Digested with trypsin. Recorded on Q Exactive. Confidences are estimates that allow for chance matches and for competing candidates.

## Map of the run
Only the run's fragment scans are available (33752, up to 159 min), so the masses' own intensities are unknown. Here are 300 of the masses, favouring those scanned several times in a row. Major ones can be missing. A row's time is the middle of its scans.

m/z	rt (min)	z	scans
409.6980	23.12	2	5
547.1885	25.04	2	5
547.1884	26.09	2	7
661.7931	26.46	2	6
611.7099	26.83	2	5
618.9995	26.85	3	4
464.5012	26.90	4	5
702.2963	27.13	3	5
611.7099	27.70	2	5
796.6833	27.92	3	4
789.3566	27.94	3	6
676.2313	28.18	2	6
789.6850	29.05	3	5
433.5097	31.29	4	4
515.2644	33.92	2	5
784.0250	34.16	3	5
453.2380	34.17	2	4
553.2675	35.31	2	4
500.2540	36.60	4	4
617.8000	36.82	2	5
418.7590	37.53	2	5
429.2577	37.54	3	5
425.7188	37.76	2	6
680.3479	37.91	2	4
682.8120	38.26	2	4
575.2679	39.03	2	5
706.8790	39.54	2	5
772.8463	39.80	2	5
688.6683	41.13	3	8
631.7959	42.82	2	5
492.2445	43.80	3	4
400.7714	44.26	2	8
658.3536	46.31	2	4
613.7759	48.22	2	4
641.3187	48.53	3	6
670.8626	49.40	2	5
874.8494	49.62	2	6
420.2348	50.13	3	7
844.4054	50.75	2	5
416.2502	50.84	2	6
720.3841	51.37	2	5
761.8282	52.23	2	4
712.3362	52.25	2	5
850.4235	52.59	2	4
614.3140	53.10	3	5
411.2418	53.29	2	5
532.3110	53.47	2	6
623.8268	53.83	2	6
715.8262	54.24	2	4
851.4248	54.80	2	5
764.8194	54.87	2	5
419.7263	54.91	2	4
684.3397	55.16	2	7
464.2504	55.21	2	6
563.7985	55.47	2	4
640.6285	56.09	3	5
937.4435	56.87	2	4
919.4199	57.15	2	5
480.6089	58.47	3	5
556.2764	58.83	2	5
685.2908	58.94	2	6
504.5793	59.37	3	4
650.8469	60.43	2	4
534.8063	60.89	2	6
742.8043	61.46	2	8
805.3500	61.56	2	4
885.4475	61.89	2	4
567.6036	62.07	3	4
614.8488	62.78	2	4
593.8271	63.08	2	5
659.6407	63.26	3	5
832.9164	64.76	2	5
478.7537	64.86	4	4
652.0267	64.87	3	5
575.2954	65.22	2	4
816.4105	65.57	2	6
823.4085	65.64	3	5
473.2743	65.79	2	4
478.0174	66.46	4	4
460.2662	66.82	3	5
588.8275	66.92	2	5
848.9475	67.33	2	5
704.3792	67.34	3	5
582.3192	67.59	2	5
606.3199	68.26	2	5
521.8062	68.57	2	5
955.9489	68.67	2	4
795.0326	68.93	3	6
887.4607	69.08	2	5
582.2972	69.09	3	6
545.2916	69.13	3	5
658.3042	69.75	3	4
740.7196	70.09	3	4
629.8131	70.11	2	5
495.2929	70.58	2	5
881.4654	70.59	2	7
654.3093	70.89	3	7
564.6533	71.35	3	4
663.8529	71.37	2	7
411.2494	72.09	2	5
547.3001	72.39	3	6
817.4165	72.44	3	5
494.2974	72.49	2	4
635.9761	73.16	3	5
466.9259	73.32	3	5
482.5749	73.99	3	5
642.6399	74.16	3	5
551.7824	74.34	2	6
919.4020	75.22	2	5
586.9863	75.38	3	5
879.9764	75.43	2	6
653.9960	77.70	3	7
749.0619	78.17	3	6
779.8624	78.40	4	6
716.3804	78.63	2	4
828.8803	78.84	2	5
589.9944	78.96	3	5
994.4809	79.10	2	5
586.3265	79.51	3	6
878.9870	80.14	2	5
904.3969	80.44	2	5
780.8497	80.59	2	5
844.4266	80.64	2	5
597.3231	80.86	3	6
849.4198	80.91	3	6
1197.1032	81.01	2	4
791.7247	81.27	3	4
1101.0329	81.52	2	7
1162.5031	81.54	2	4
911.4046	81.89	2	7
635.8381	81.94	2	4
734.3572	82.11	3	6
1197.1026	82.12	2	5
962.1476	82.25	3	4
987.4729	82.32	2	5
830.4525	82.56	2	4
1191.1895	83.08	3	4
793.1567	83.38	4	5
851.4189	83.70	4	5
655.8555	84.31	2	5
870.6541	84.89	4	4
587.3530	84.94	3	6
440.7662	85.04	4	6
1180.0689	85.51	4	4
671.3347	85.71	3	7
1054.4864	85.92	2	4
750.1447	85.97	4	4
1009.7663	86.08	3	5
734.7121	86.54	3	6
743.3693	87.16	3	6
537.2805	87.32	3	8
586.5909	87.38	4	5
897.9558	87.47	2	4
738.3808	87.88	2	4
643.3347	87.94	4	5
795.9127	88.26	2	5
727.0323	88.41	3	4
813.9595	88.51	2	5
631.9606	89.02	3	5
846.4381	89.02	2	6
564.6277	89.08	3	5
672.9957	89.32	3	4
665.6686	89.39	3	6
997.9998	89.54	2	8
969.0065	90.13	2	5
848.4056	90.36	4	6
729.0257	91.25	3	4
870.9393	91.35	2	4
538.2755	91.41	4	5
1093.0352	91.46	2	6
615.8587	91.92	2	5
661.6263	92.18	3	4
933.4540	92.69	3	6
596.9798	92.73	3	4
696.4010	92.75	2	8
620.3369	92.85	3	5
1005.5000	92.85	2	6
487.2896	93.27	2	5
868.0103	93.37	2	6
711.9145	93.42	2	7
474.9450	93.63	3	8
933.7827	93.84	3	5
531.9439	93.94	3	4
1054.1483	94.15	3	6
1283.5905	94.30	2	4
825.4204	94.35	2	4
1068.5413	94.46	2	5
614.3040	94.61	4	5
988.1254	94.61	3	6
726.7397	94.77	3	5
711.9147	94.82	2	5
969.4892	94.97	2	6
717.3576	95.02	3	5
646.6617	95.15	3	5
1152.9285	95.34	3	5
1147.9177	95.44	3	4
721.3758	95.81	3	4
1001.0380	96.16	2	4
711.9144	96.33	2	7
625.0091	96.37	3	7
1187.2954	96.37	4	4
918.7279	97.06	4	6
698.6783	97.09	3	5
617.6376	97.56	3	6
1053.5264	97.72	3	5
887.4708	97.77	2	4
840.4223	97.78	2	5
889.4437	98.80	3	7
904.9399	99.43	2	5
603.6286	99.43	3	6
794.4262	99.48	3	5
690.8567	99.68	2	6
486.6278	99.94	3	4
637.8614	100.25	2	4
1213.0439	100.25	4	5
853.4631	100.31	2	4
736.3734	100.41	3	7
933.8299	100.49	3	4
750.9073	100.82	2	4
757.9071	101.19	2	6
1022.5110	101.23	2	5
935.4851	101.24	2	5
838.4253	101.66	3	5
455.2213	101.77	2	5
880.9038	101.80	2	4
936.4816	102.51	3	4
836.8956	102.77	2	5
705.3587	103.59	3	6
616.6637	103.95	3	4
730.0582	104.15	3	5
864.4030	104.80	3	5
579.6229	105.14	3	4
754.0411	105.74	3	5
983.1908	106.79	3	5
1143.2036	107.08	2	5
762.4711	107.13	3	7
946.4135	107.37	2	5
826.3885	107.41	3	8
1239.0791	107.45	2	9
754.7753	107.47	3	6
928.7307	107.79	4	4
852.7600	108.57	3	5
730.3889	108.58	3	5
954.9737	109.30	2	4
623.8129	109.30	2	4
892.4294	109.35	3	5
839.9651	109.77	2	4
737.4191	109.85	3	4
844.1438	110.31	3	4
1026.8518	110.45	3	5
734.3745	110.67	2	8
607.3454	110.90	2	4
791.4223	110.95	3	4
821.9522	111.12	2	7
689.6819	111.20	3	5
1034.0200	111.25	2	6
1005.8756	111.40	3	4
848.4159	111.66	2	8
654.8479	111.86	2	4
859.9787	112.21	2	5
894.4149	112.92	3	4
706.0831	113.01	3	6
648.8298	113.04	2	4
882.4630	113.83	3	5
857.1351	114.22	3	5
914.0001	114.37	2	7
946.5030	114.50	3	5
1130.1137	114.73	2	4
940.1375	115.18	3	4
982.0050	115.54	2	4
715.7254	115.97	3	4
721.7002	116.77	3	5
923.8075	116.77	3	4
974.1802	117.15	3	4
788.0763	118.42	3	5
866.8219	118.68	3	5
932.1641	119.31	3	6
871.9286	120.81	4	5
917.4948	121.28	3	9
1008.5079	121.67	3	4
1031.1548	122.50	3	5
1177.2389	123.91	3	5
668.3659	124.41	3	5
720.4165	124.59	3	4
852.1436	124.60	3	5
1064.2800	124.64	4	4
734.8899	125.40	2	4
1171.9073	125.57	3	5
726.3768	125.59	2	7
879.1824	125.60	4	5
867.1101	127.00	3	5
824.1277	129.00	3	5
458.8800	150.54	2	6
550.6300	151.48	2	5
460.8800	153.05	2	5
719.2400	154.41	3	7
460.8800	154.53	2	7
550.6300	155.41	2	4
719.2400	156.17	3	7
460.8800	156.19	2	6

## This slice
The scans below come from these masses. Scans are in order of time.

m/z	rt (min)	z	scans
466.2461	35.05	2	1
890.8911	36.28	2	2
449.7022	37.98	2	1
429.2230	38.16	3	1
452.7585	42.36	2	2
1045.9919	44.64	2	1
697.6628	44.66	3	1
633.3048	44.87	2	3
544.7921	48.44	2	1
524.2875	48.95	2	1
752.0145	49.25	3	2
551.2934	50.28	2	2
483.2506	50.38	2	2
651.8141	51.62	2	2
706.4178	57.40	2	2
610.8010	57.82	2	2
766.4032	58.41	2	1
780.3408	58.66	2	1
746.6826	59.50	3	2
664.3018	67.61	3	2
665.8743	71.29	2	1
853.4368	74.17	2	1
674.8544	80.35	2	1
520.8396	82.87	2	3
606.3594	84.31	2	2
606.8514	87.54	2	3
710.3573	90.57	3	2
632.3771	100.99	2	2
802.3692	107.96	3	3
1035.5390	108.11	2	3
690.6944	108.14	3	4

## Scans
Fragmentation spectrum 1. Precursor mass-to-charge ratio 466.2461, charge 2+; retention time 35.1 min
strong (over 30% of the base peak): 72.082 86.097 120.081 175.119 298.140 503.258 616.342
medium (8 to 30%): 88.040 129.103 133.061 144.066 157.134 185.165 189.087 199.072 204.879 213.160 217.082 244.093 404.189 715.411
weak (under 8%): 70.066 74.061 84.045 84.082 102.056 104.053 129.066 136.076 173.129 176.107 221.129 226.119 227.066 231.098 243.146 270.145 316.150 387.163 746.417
Sequence: DTVLVNDR (98%)
Fragment assignments:
175.119	y1
404.189	y3
503.258	y4
616.342	y5
715.411	y6
217.082	b2
316.150	b3
387.163	y3-NH3
199.072	b2-H2O
298.140	b3-H2O
88.040	a1
189.087	a2
185.165	int. VL-CO
213.160	int. VL
72.082	immonium V
74.061	immonium T
86.097	immonium L/I

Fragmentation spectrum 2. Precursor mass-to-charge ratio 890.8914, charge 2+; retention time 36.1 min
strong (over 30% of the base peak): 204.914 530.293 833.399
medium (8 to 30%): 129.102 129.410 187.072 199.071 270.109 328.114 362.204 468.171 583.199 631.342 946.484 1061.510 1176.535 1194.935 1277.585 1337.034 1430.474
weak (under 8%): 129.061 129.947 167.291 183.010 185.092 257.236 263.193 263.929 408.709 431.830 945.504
Sequence: ESEGTTDDLSDTPASQK (99%)
Fragment assignments:
362.204	y3
530.293	y5
631.342	y6
833.399	y8
946.484	y9
1061.510	y10
1176.535	y11
1277.585	y12
129.102	y1-H2O
199.071	b2-H2O
328.114	b3-H2O
187.072	int. EG

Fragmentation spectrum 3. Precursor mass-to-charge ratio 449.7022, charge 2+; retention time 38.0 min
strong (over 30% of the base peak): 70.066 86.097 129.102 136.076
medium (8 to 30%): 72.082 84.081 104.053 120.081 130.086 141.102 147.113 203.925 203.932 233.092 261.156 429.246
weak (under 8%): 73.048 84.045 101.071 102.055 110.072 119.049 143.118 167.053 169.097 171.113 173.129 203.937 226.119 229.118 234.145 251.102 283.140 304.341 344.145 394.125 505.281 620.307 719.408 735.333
Sequence: YDDLMNK (98%)
Fragment assignments:
147.113	y1
261.156	y2
505.281	y4
620.307	y5
735.333	y6
394.125	b3
129.102	y1-H2O
130.086	y1-NH3
251.102	a2
229.118	int. DL
344.145	int. DDL
84.081	immonium K-NH3
86.097	immonium L/I
104.053	immonium M
136.076	immonium Y

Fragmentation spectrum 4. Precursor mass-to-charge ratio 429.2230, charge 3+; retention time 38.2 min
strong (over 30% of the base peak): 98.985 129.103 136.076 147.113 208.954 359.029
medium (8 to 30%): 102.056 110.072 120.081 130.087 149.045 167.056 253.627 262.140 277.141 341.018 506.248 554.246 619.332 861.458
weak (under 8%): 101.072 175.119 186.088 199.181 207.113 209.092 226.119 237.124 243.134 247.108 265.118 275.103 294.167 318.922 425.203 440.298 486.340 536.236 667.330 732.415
Sequence: HRPDLIEYDK (99%)
Fragment assignments:
147.113	y1
262.140	y2
425.203	y3
554.246	y4
667.330	y5
294.167	b2
506.248	b4
253.627	b4 2+
619.332	b5
732.415	b6
861.458	b7
129.103	y1-H2O
130.087	y1-NH3
536.236	y4-H2O
277.141	b2-NH3
243.134	int. IE
102.056	immonium E
110.072	immonium H
136.076	immonium Y

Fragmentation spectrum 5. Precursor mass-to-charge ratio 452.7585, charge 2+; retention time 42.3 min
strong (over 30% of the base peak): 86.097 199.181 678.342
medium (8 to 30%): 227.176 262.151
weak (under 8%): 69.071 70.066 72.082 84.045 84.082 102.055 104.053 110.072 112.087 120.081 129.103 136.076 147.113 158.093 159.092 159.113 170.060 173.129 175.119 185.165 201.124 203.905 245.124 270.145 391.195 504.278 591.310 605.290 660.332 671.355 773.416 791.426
Sequence: ILSSLESR (99%)
Fragment assignments:
175.119	y1
262.151	y2
391.195	y3
504.278	y4
591.310	y5
678.342	y6
791.426	y7
227.176	b2
158.093	y1-NH3
245.124	y2-NH3
660.332	y6-H2O
773.416	y7-H2O
199.181	a2
173.129	int. LS-CO
201.124	int. LS
84.045	immonium E-H2O
86.097	immonium L/I
102.055	immonium E
112.087	immonium R-NH3

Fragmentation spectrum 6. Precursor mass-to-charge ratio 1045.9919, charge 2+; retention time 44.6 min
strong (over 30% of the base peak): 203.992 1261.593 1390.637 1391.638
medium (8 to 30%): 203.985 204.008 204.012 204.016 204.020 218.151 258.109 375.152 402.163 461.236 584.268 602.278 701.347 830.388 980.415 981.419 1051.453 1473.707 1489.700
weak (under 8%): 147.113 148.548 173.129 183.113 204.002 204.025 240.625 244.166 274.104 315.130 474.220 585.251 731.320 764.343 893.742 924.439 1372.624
Sequence: VTSGEQVEPLASESSEQDAK (99%)
Fragment assignments:
147.113	y1
218.151	y2
461.236	y4
764.343	y7
980.415	y9
1051.453	y10
1261.593	y12
1390.637	y13
1489.700	y14
474.220	b5
602.278	b6
701.347	b7
830.388	b8
1372.624	y13-H2O
183.113	b2-H2O
584.268	b6-H2O
585.251	b6-NH3
173.129	a2
258.109	int. EQ
274.104	int. SGE
315.130	int. GEQ
375.152	int. TSGE
402.163	int. SGEQ
1391.638	y13 13C

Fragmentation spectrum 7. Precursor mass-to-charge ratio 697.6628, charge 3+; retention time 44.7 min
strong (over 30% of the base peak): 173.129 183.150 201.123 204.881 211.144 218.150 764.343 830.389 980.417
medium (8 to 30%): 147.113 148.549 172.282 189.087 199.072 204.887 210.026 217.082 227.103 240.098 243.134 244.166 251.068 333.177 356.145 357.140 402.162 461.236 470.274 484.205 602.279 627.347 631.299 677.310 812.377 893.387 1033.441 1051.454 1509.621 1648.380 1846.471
Same neutral mass as scan 6, in a different charge state and at about the same time. Shared peaks include scan 6's b6, b8, y1, y2, y4, y7, y9 and y10.
Sequence: VTSGEQVEPLASESSEQDAK (99%)
Fragment assignments:
147.113	y1
218.150	y2
333.177	y3
461.236	y4
677.310	y6
764.343	y7
893.387	y8
980.417	y9
1051.454	y10
631.299	y12 2+
201.123	b2
602.279	b6
830.389	b8
1033.441	y10-H2O
812.377	b8-H2O
173.129	a2
183.150	int. PL-CO
189.087	int. TS
199.072	int. SE-H2O
211.144	int. PL
217.082	int. SE
227.103	int. EP
402.162	int. SGEQ

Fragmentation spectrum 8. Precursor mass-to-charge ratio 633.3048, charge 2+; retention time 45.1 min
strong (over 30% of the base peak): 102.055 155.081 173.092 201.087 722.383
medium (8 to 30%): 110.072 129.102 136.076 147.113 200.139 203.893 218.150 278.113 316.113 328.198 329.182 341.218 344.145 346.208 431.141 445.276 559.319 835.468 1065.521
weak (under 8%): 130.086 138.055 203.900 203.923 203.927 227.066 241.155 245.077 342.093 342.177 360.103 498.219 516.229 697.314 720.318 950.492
Sequence: AEDDLYNVQAK (99%)
Fragment assignments:
147.113	y1
218.150	y2
346.208	y3
445.276	y4
559.319	y5
722.383	y6
835.468	y7
950.492	y8
1065.521	y9
201.087	b2
316.113	b3
431.141	b4
129.102	y1-H2O
130.086	y1-NH3
200.139	y2-H2O
328.198	y3-H2O
329.182	y3-NH3
173.092	a2
227.066	int. ED-H2O
245.077	int. ED
278.113	int. YN
342.093	int. EDD-H2O
342.177	int. NVQ
344.145	int. DDL
360.103	int. EDD
102.055	immonium E
136.076	immonium Y

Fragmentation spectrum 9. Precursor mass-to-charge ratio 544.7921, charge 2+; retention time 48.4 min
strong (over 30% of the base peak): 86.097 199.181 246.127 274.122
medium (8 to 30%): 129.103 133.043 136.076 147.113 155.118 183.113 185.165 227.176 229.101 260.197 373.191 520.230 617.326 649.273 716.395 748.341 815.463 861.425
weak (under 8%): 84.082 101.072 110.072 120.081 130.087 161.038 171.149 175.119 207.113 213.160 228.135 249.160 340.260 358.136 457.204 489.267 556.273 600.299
Sequence: C(cam)LVVQNDLK (99%)
Fragment assignments:
147.113	y1
260.197	y2
489.267	y4
617.326	y5
716.395	y6
815.463	y7
274.122	b2
373.191	b3
129.103	y1-H2O
130.087	y1-NH3
600.299	y5-NH3
133.043	a1
246.127	a2
185.165	int. LV-CO
213.160	int. LV
228.135	int. VQ
358.136	int. QND
457.204	int. VQND
84.082	immonium K-NH3
86.097	immonium L/I
101.072	immonium Q
Likely interfering peptide: LIIVEGC(cam)QR/2 at m/z 544.30, with y1 175.119, b2 227.176, b3 340.260, y4 520.230, y5 649.273, y6 748.341, y7 861.425

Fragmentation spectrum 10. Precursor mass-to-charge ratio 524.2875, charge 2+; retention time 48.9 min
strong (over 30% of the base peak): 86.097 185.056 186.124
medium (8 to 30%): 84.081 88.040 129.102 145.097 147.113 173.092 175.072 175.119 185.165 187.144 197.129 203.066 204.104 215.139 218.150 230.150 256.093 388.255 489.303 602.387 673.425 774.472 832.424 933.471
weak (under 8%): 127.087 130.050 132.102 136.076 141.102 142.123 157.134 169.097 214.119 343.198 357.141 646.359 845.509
Sequence: DSATALTGIAK (99%)
Fragment assignments:
147.113	y1
218.150	y2
388.255	y4
489.303	y5
602.387	y6
673.425	y7
774.472	y8
845.509	y9
203.066	b2
129.102	y1-H2O
185.056	b2-H2O
256.093	b3-H2O
357.141	b4-H2O
88.040	a1
175.072	a2
145.097	int. AT-CO
173.092	int. AT
187.144	int. LT-CO
197.129	int. LT-H2O
215.139	int. LT
343.198	int. ALTG
84.081	immonium K-NH3
86.097	immonium L/I

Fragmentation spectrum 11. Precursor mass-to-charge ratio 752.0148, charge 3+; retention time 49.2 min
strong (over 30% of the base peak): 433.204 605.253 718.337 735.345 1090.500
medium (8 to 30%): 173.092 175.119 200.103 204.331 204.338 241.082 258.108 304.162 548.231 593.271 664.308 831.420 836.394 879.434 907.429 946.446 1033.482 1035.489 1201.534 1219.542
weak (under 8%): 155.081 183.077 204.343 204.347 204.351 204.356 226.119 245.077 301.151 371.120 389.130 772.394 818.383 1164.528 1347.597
Sequence: RTSTM(ox)AATAQEGSDLLGDEER (99%)
Fragment assignments:
175.119	y1
304.162	y2
433.204	y3
548.231	y4
605.253	y5
718.337	y6
831.420	y7
946.446	y8
1033.482	y9
1090.500	y10
1219.542	y11
1347.597	y12
593.271	b5
664.308	b6
735.345	b7
836.394	b8
907.429	b9
1035.489	b10
1164.528	b11
1201.534	y11-H2O
772.394	b8-CH4SO
818.383	b8-H2O
879.434	a9
155.081	int. AT-H2O
173.092	int. AT
200.103	int. AQ
245.077	int. DE
258.108	int. QE
301.151	int. TAQ
389.130	int. EGSD

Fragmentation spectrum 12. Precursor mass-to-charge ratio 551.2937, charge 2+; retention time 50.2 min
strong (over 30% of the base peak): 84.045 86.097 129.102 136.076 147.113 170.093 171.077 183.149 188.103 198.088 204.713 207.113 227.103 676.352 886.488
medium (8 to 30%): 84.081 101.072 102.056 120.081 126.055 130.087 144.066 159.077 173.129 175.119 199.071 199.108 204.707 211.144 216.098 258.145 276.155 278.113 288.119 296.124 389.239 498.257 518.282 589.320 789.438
Sequence: QSPLSAELEK (99%)
Fragment assignments:
147.113	y1
276.155	y2
389.239	y3
518.282	y4
589.320	y5
676.352	y6
789.438	y7
886.488	y8
216.098	b2
129.102	y1-H2O
130.087	y1-NH3
258.145	y2-H2O
198.088	b2-H2O
199.071	b2-NH3
296.124	b3-NH3
101.072	a1
188.103	a2
159.077	int. SA
183.149	int. PL-CO
211.144	int. PL
288.119	int. SAE
498.257	int. PLSAE
84.045	immonium E-H2O
84.081	immonium K-NH3
86.097	immonium L/I
102.056	immonium E

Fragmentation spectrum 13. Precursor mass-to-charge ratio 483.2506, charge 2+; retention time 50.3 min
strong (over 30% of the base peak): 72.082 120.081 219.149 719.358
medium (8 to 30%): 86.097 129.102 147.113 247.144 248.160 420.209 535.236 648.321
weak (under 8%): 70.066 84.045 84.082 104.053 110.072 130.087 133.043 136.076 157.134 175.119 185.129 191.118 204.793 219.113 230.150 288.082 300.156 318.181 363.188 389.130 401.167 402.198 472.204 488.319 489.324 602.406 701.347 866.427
Sequence: VFALDGDTK (99%)
Fragment assignments:
147.113	y1
248.160	y2
363.188	y3
420.209	y4
535.236	y5
648.321	y6
719.358	y7
866.427	y8
247.144	b2
318.181	b3
129.102	y1-H2O
130.087	y1-NH3
230.150	y2-H2O
402.198	y4-H2O
701.347	y7-H2O
219.149	a2
157.134	int. AL-CO
185.129	int. AL
191.118	int. FA-CO
219.113	int. FA
288.082	int. DGD
300.156	int. ALD
389.130	int. DGDT
401.167	int. LDGD
72.082	immonium V
84.082	immonium K-NH3
86.097	immonium L/I
120.081	immonium F

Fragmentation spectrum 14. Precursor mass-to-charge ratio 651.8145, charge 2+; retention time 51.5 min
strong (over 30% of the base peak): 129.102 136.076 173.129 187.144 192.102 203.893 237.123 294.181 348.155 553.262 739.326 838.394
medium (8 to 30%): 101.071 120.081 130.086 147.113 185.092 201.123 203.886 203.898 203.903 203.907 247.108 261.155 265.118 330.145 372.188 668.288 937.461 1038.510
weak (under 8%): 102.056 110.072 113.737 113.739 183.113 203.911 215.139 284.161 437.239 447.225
Sequence: YTTVVADSGDFK (99%)
Fragment assignments:
147.113	y1
294.181	y2
553.262	y5
668.288	y6
739.326	y7
838.394	y8
937.461	y9
1038.510	y10
265.118	b2
129.102	y1-H2O
130.086	y1-NH3
247.108	b2-H2O
348.155	b3-H2O
447.225	b4-H2O
237.123	a2
173.129	int. TV-CO
183.113	int. TV-H2O
201.123	int. TV
120.081	immonium F
136.076	immonium Y

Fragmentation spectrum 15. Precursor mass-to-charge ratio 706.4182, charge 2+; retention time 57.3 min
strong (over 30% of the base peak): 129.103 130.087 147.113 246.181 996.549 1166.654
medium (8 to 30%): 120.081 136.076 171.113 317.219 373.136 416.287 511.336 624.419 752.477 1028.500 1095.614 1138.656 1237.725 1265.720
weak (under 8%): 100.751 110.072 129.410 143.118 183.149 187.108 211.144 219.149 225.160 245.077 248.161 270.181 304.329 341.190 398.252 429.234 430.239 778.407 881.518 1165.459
Sequence: RIQILQEDVAVK (99%)
Fragment assignments:
147.113	y1
246.181	y2
317.219	y3
416.287	y4
398.252	b3
511.336	b4
624.419	b5
752.477	b6
881.518	b7
996.549	b8
1095.614	b9
1166.654	b10
1265.720	b11
129.103	y1-H2O
130.087	y1-NH3
1237.725	y11-H2O
1138.656	a10
143.118	int. VA-CO
171.113	int. VA
245.077	int. ED
270.181	int. VAV
373.136	int. QED

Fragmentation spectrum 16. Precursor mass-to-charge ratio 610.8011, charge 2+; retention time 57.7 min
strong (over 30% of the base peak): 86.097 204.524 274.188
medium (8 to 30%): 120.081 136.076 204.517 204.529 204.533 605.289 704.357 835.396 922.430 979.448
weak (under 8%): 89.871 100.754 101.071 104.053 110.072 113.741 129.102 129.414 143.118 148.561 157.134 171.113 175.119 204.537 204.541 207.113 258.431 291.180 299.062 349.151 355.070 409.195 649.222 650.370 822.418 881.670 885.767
Sequence: AGLGSMVSEDVR (99%)
Fragment assignments:
175.119	y1
274.188	y2
605.289	y5
704.357	y6
835.396	y7
922.430	y8
979.448	y9
409.195	y7-H2O 2+
101.071	a2
143.118	int. GL-CO
171.113	int. GL
86.097	immonium L/I
104.053	immonium M

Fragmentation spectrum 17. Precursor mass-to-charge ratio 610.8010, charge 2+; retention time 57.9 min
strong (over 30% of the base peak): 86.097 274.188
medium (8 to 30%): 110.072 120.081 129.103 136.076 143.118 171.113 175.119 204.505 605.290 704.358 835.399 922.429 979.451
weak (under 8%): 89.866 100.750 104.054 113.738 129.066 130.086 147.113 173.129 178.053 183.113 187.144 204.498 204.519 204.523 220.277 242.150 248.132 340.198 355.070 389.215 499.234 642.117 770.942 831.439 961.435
The same precursor as scan 16 and at about the same time. The peaks in common include that scan's y1, y2, y5, y6, y7, y8 and y9.
Sequence: AGLGSMVSEDVR (99%)
Fragment assignments:
175.119	y1
274.188	y2
389.215	y3
605.290	y5
704.358	y6
835.399	y7
922.429	y8
979.451	y9
129.066	b2
242.150	b3
961.435	y9-H2O
499.234	b6-H2O
143.118	int. GL-CO
171.113	int. GL
86.097	immonium L/I
104.054	immonium M

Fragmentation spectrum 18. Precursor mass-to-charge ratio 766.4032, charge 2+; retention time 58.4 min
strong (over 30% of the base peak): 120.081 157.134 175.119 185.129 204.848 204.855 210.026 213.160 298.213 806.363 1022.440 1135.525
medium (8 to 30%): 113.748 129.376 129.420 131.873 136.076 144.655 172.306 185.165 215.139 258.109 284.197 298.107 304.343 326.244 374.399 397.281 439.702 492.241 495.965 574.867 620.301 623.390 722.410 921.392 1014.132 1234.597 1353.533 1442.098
Sequence: IAIVITDGEQTTDR (99%)
Fragment assignments:
175.119	y1
492.241	y4
620.301	y5
806.363	y7
921.392	y8
1022.440	y9
1135.525	y10
1234.597	y11
185.129	b2
298.213	b3
397.281	b4
157.134	a2
185.165	int. IV-CO
213.160	int. IV
215.139	int. IT
258.109	int. EQ
284.197	int. AIV
326.244	int. IVI

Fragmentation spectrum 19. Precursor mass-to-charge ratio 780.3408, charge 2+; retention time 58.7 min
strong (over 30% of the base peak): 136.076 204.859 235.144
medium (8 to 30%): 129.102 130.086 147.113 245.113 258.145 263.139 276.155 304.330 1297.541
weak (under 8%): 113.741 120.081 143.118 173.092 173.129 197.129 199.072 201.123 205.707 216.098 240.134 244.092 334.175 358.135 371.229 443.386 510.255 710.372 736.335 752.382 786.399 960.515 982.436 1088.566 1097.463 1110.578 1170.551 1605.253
Sequence: YVAEDDDELSFEK (99%)
Fragment assignments:
147.113	y1
276.155	y2
510.255	y4
752.382	y6
982.436	y8
1097.463	y9
1297.541	y11
263.139	b2
334.175	b3
129.102	y1-H2O
130.086	y1-NH3
258.145	y2-H2O
235.144	a2
173.129	int. LS-CO
201.123	int. LS
120.081	immonium F
136.076	immonium Y

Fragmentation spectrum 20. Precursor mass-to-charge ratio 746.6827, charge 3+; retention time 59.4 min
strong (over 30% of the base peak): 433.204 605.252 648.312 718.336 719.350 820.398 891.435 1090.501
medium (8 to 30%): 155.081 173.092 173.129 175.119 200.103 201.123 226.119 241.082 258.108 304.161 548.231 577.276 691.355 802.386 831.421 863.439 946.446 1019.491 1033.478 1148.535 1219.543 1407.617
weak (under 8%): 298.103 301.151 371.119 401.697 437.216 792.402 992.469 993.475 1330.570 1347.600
Relative to scan 11, this peptide measures about 16.00 Da lighter. Shared peaks include that scan's y5, y6, y7, y8, y9, y10, y11 and y12. Moved by the same mass: that scan's b5 to 577.276, b6 to 648.312, b7 to 719.350, b8 to 820.398, b9 to 891.435.
Sequence: RTSTMAATAQEGSDLLGDEER (99%)
Fragment assignments:
175.119	y1
304.161	y2
433.204	y3
548.231	y4
605.252	y5
718.336	y6
831.421	y7
946.446	y8
1033.478	y9
1090.501	y10
1219.543	y11
1347.600	y12
577.276	b5
648.312	b6
719.350	b7
820.398	b8
891.435	b9
1019.491	b10
1148.535	b11
1407.617	b14
1330.570	y12-NH3
802.386	b8-H2O
401.697	b8-H2O 2+
437.216	b9-H2O 2+
691.355	a7
792.402	a8
863.439	a9
155.081	int. AT-H2O
173.092	int. AT
200.103	int. AQ
258.108	int. QE
301.151	int. TAQ

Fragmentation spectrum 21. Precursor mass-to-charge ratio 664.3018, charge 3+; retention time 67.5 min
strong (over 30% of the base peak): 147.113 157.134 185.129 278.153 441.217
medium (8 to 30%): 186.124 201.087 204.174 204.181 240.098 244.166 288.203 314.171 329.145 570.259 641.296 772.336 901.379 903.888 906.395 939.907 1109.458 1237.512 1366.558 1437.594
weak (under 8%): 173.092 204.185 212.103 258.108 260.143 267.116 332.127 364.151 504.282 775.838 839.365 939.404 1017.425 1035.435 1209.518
Sequence: LAEQAERYEEMAEYMK (99%)
Fragment assignments:
147.113	y1
278.153	y2
441.217	y3
570.259	y4
641.296	y5
772.336	y6
901.379	y7
839.365	y13 2+
903.888	y14 2+
939.404	y15 2+
185.129	b2
314.171	b3
775.838	b13 2+
260.143	y2-H2O
157.134	a2
173.092	int. AE-CO
201.087	int. AE
240.098	int. EQ-H2O
258.108	int. EQ
329.145	int. AEQ
332.127	int. EMA
364.151	int. AEY
939.907	y15 2+ 13C

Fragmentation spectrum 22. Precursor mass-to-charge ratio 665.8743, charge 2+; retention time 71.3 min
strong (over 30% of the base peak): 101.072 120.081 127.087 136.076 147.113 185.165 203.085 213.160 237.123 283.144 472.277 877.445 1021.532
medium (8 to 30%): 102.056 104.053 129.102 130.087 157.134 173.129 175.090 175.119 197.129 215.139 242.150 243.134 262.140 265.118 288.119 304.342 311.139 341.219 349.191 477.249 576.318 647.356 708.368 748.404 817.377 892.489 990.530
Sequence: VIQLETAVGAAMK (99%)
Fragment assignments:
147.113	y1
349.191	y3
477.249	y5
576.318	y6
647.356	y7
748.404	y8
877.445	y9
990.530	y10
213.160	b2
341.219	b3
129.102	y1-H2O
130.087	y1-NH3
185.165	a2
101.072	immonium Q
102.056	immonium E
104.053	immonium M

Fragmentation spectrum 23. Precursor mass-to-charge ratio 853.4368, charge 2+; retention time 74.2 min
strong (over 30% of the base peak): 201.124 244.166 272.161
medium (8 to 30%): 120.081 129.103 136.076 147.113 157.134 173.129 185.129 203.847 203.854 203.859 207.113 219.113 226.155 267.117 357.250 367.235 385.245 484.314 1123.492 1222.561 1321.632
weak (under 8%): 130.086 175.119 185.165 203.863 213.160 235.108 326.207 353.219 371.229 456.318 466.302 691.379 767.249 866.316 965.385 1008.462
Sequence: SLALVVDDSDGNYIPK (99%)
Fragment assignments:
147.113	y1
244.166	y2
357.250	y3
691.379	y6
1008.462	y9
1123.492	y10
1222.561	y11
1321.632	y12
201.124	b2
272.161	b3
385.245	b4
484.314	b5
129.103	y1-H2O
130.086	y1-NH3
226.155	y2-H2O
367.235	b4-H2O
466.302	b5-H2O
173.129	a2
456.318	a5
157.134	int. LA-CO
185.129	int. LA
185.165	int. LV-CO
213.160	int. LV
136.076	immonium Y

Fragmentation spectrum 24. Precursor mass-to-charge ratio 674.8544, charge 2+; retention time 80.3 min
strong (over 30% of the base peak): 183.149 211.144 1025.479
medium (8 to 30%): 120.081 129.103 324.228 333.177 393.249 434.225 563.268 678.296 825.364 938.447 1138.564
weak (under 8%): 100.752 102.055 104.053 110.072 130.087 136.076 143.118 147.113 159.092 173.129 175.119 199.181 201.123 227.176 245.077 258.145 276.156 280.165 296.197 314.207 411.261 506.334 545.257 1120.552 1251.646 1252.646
Sequence: PLISIFDETGEK (99%)
Fragment assignments:
147.113	y1
276.156	y2
333.177	y3
434.225	y4
563.268	y5
678.296	y6
825.364	y7
938.447	y8
1025.479	y9
1138.564	y10
1251.646	y11
211.144	b2
324.228	b3
411.261	b4
129.103	y1-H2O
130.087	y1-NH3
258.145	y2-H2O
545.257	y5-H2O
1120.552	y10-H2O
393.249	b4-H2O
506.334	b5-H2O
183.149	a2
173.129	int. IS-CO
199.181	int. LI-CO
201.123	int. IS
227.176	int. LI
245.077	int. DE
296.197	int. LIS-H2O
314.207	int. LIS
102.055	immonium E
120.081	immonium F
1252.646	y11 13C

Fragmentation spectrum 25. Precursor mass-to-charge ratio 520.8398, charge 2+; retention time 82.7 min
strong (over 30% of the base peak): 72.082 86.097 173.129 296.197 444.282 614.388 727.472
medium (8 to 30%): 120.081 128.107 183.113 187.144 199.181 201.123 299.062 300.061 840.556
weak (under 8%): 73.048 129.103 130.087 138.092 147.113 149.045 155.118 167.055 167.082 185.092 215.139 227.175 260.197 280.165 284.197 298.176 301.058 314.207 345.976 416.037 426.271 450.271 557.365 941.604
Sequence: VTLLGLPSLK (99%)
Fragment assignments:
147.113	y1
260.197	y2
444.282	y4
557.365	y5
614.388	y6
727.472	y7
840.556	y8
941.604	y9
201.123	b2
314.207	b3
129.103	y1-H2O
130.087	y1-NH3
426.271	y4-H2O
183.113	b2-H2O
296.197	b3-H2O
173.129	a2
167.082	int. PS-H2O
185.092	int. PS
187.144	int. TL-CO
199.181	int. LL-CO
215.139	int. TL
227.175	int. LL
280.165	int. LPS-H2O
284.197	int. LLG
298.176	int. LPS
72.082	immonium V
86.097	immonium L/I

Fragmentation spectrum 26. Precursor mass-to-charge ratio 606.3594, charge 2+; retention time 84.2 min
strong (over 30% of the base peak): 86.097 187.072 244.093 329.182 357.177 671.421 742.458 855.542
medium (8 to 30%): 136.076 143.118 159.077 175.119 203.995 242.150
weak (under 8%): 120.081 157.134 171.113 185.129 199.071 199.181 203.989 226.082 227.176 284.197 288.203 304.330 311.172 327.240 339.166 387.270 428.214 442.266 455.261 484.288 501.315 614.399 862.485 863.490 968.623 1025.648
Sequence: DAGIIAGLNVLR (99%)
Fragment assignments:
175.119	y1
288.203	y2
387.270	y3
501.315	y4
614.399	y5
671.421	y6
742.458	y7
855.542	y8
968.623	y9
1025.648	y10
187.072	b2
244.093	b3
357.177	b4
484.288	y4-NH3
226.082	b3-H2O
339.166	b4-H2O
159.077	a2
329.182	a4
143.118	int. GI-CO
157.134	int. IA-CO
171.113	int. GI
185.129	int. IA
199.181	int. II-CO
227.176	int. II
242.150	int. AGI
284.197	int. GII
86.097	immonium L/I

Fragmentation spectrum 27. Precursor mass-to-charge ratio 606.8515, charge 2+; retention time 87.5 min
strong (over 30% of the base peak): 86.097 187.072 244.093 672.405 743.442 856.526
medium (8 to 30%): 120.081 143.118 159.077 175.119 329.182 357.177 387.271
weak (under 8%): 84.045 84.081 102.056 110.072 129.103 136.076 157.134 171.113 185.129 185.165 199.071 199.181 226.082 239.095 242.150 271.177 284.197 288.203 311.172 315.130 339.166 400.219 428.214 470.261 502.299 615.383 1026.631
Against scan 26, the neutral mass is about 0.98 Da heavier. Recurring here: scan 26's b2, b3, b4, y1, y2 and y3. Moved by the same mass: that scan's y4 to 502.299, y5 to 615.383, y6 to 672.405, y7 to 743.442, y8 to 856.526.
Sequence: DAGIIAGLN(deam)VLR (99%)
Fragment assignments:
175.119	y1
288.203	y2
387.271	y3
502.299	y4
615.383	y5
672.405	y6
743.442	y7
856.526	y8
1026.631	y10
187.072	b2
244.093	b3
357.177	b4
470.261	b5
271.177	y2-NH3
226.082	b3-H2O
339.166	b4-H2O
159.077	a2
329.182	a4
143.118	int. GI-CO
157.134	int. IA-CO
171.113	int. GI
185.129	int. IA
242.150	int. AGI
284.197	int. GII
86.097	immonium L/I

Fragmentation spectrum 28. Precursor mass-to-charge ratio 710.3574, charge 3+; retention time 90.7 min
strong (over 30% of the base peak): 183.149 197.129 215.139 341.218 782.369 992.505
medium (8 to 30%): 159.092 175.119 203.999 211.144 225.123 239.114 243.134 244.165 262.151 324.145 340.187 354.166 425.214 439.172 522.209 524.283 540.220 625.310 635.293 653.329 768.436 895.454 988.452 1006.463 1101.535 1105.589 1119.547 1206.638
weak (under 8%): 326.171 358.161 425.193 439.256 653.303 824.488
Sequence: ELEIDWHTIPIEEVYSR (99%)
Fragment assignments:
175.119	y1
262.151	y2
425.214	y3
524.283	y4
653.329	y5
782.369	y6
895.454	y7
992.505	y8
1105.589	y9
1206.638	y10
243.134	b2
225.123	b2-H2O
354.166	b3-H2O
1006.463	b8-H2O
1119.547	b9-H2O
215.139	a2
183.149	int. IP-CO
211.144	int. IP
239.114	int. HT
324.145	int. WH
340.187	int. PIE
358.161	int. EID
425.193	int. WHT
439.172	int. DWH
540.220	int. DWHT
159.092	immonium W

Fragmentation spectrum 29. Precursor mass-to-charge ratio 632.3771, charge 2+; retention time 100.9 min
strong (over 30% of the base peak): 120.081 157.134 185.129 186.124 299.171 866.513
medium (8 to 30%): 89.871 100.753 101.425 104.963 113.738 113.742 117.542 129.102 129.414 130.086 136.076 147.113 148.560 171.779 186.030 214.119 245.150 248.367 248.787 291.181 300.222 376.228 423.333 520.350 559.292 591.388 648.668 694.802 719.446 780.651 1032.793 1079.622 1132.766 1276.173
Sequence: IANVFQAFLLK (99%)
Fragment assignments:
147.113	y1
520.350	y4
591.388	y5
719.446	y6
866.513	y7
1079.622	y9
185.129	b2
299.171	b3
129.102	y1-H2O
130.086	y1-NH3
157.134	a2
186.124	int. NV-CO
214.119	int. NV
120.081	immonium F

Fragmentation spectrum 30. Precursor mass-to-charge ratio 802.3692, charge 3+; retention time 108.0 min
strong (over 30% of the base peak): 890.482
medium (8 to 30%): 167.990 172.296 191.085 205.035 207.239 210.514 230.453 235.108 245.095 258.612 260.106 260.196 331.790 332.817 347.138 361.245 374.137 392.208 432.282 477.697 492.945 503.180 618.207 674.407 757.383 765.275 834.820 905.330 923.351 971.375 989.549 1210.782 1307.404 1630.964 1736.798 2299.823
Sequence: SAPM(ox)EEDFFSMQVSELEATLK (75%); alternatively SAP(ox)MEEDFFSMQVSELEATLK (10%); alternatively something unlisted (15%)
The doubt is over which residue is modified.
Fragment assignments for the leading candidate:
260.196	y2
361.245	y3
432.282	y4
674.407	y6
890.482	y8
989.549	y9
923.351	b8
905.330	b8-H2O
347.138	int. SMQ
374.137	int. PM(ox)E
503.180	int. PM(ox)EE
618.207	int. PM(ox)EED
765.275	int. PM(ox)EEDF

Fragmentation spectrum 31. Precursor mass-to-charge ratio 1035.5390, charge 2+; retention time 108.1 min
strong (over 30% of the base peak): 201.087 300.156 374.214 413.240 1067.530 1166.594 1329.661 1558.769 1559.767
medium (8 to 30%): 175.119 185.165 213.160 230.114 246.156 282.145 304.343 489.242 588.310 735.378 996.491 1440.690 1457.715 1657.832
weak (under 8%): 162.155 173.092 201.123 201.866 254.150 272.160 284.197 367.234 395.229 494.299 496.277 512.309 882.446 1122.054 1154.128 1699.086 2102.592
Sequence: EAVLVTQYVANFFVDQAR (99%)
Fragment assignments:
175.119	y1
246.156	y2
374.214	y3
489.242	y4
588.310	y5
735.378	y6
882.446	y7
996.491	y8
1067.530	y9
1166.594	y10
1329.661	y11
1457.715	y12
1558.769	y13
1657.832	y14
201.087	b2
300.156	b3
413.240	b4
512.309	b5
1440.690	y12-NH3
282.145	b3-H2O
395.229	b4-H2O
494.299	b5-H2O
173.092	a2
272.160	a3
185.165	int. VL-CO
201.123	int. VT
213.160	int. VL
230.114	int. TQ
284.197	int. AVL
1559.767	y13 13C

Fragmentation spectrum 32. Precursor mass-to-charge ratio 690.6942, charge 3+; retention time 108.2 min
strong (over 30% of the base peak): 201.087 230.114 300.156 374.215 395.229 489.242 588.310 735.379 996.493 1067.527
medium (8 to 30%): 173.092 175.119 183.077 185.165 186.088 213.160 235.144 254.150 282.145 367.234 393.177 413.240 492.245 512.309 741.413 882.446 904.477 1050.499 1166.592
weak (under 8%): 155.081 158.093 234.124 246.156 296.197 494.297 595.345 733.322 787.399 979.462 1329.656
Same neutral mass as scan 31, in a different charge state and at about the same time. The peaks in common include that scan's y4, y5, y6, y7, y8, y9, y10 and y11.
Sequence: EAVLVTQYVANFFVDQAR (99%)
Fragment assignments:
175.119	y1
246.156	y2
374.215	y3
489.242	y4
588.310	y5
735.379	y6
882.446	y7
996.493	y8
1067.527	y9
1166.592	y10
1329.656	y11
201.087	b2
300.156	b3
413.240	b4
512.309	b5
741.413	b7
904.477	b8
158.093	y1-NH3
979.462	y8-NH3
1050.499	y9-NH3
183.077	b2-H2O
282.145	b3-H2O
395.229	b4-H2O
494.297	b5-H2O
595.345	b6-H2O
173.092	a2
185.165	int. VL-CO
186.088	int. AN
213.160	int. VL
230.114	int. TQ
393.177	int. TQY
492.245	int. VTQY

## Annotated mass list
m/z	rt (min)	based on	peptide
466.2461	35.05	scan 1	DTVLVNDR
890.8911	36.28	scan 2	ESEGTTDDLSDTPASQK
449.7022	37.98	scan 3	YDDLMNK
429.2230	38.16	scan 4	HRPDLIEYDK
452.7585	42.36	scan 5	ILSSLESR
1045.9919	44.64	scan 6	VTSGEQVEPLASESSEQDAK
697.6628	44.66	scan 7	VTSGEQVEPLASESSEQDAK
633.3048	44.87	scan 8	AEDDLYNVQAK
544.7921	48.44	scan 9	C(cam)LVVQNDLK
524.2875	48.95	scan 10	DSATALTGIAK
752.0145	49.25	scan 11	RTSTM(ox)AATAQEGSDLLGDEER
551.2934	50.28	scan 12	QSPLSAELEK
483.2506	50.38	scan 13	VFALDGDTK
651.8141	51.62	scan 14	YTTVVADSGDFK
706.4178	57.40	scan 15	RIQILQEDVAVK
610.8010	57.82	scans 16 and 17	AGLGSMVSEDVR
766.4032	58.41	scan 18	IAIVITDGEQTTDR
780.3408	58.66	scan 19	YVAEDDDELSFEK
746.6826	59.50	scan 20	RTSTMAATAQEGSDLLGDEER
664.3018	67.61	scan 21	LAEQAERYEEMAEYMK
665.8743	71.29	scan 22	VIQLETAVGAAMK
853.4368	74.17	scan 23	SLALVVDDSDGNYIPK
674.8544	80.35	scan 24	PLISIFDETGEK
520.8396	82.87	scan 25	VTLLGLPSLK
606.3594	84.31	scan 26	DAGIIAGLNVLR
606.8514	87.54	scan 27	DAGIIAGLN(deam)VLR
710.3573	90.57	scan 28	ELEIDWHTIPIEEVYSR
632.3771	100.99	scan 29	IANVFQAFLLK
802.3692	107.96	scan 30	SAPM(ox)EEDFFSMQVSELEATLK (site uncertain)
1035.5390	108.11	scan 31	EAVLVTQYVANFFVDQAR
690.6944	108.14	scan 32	EAVLVTQYVANFFVDQAR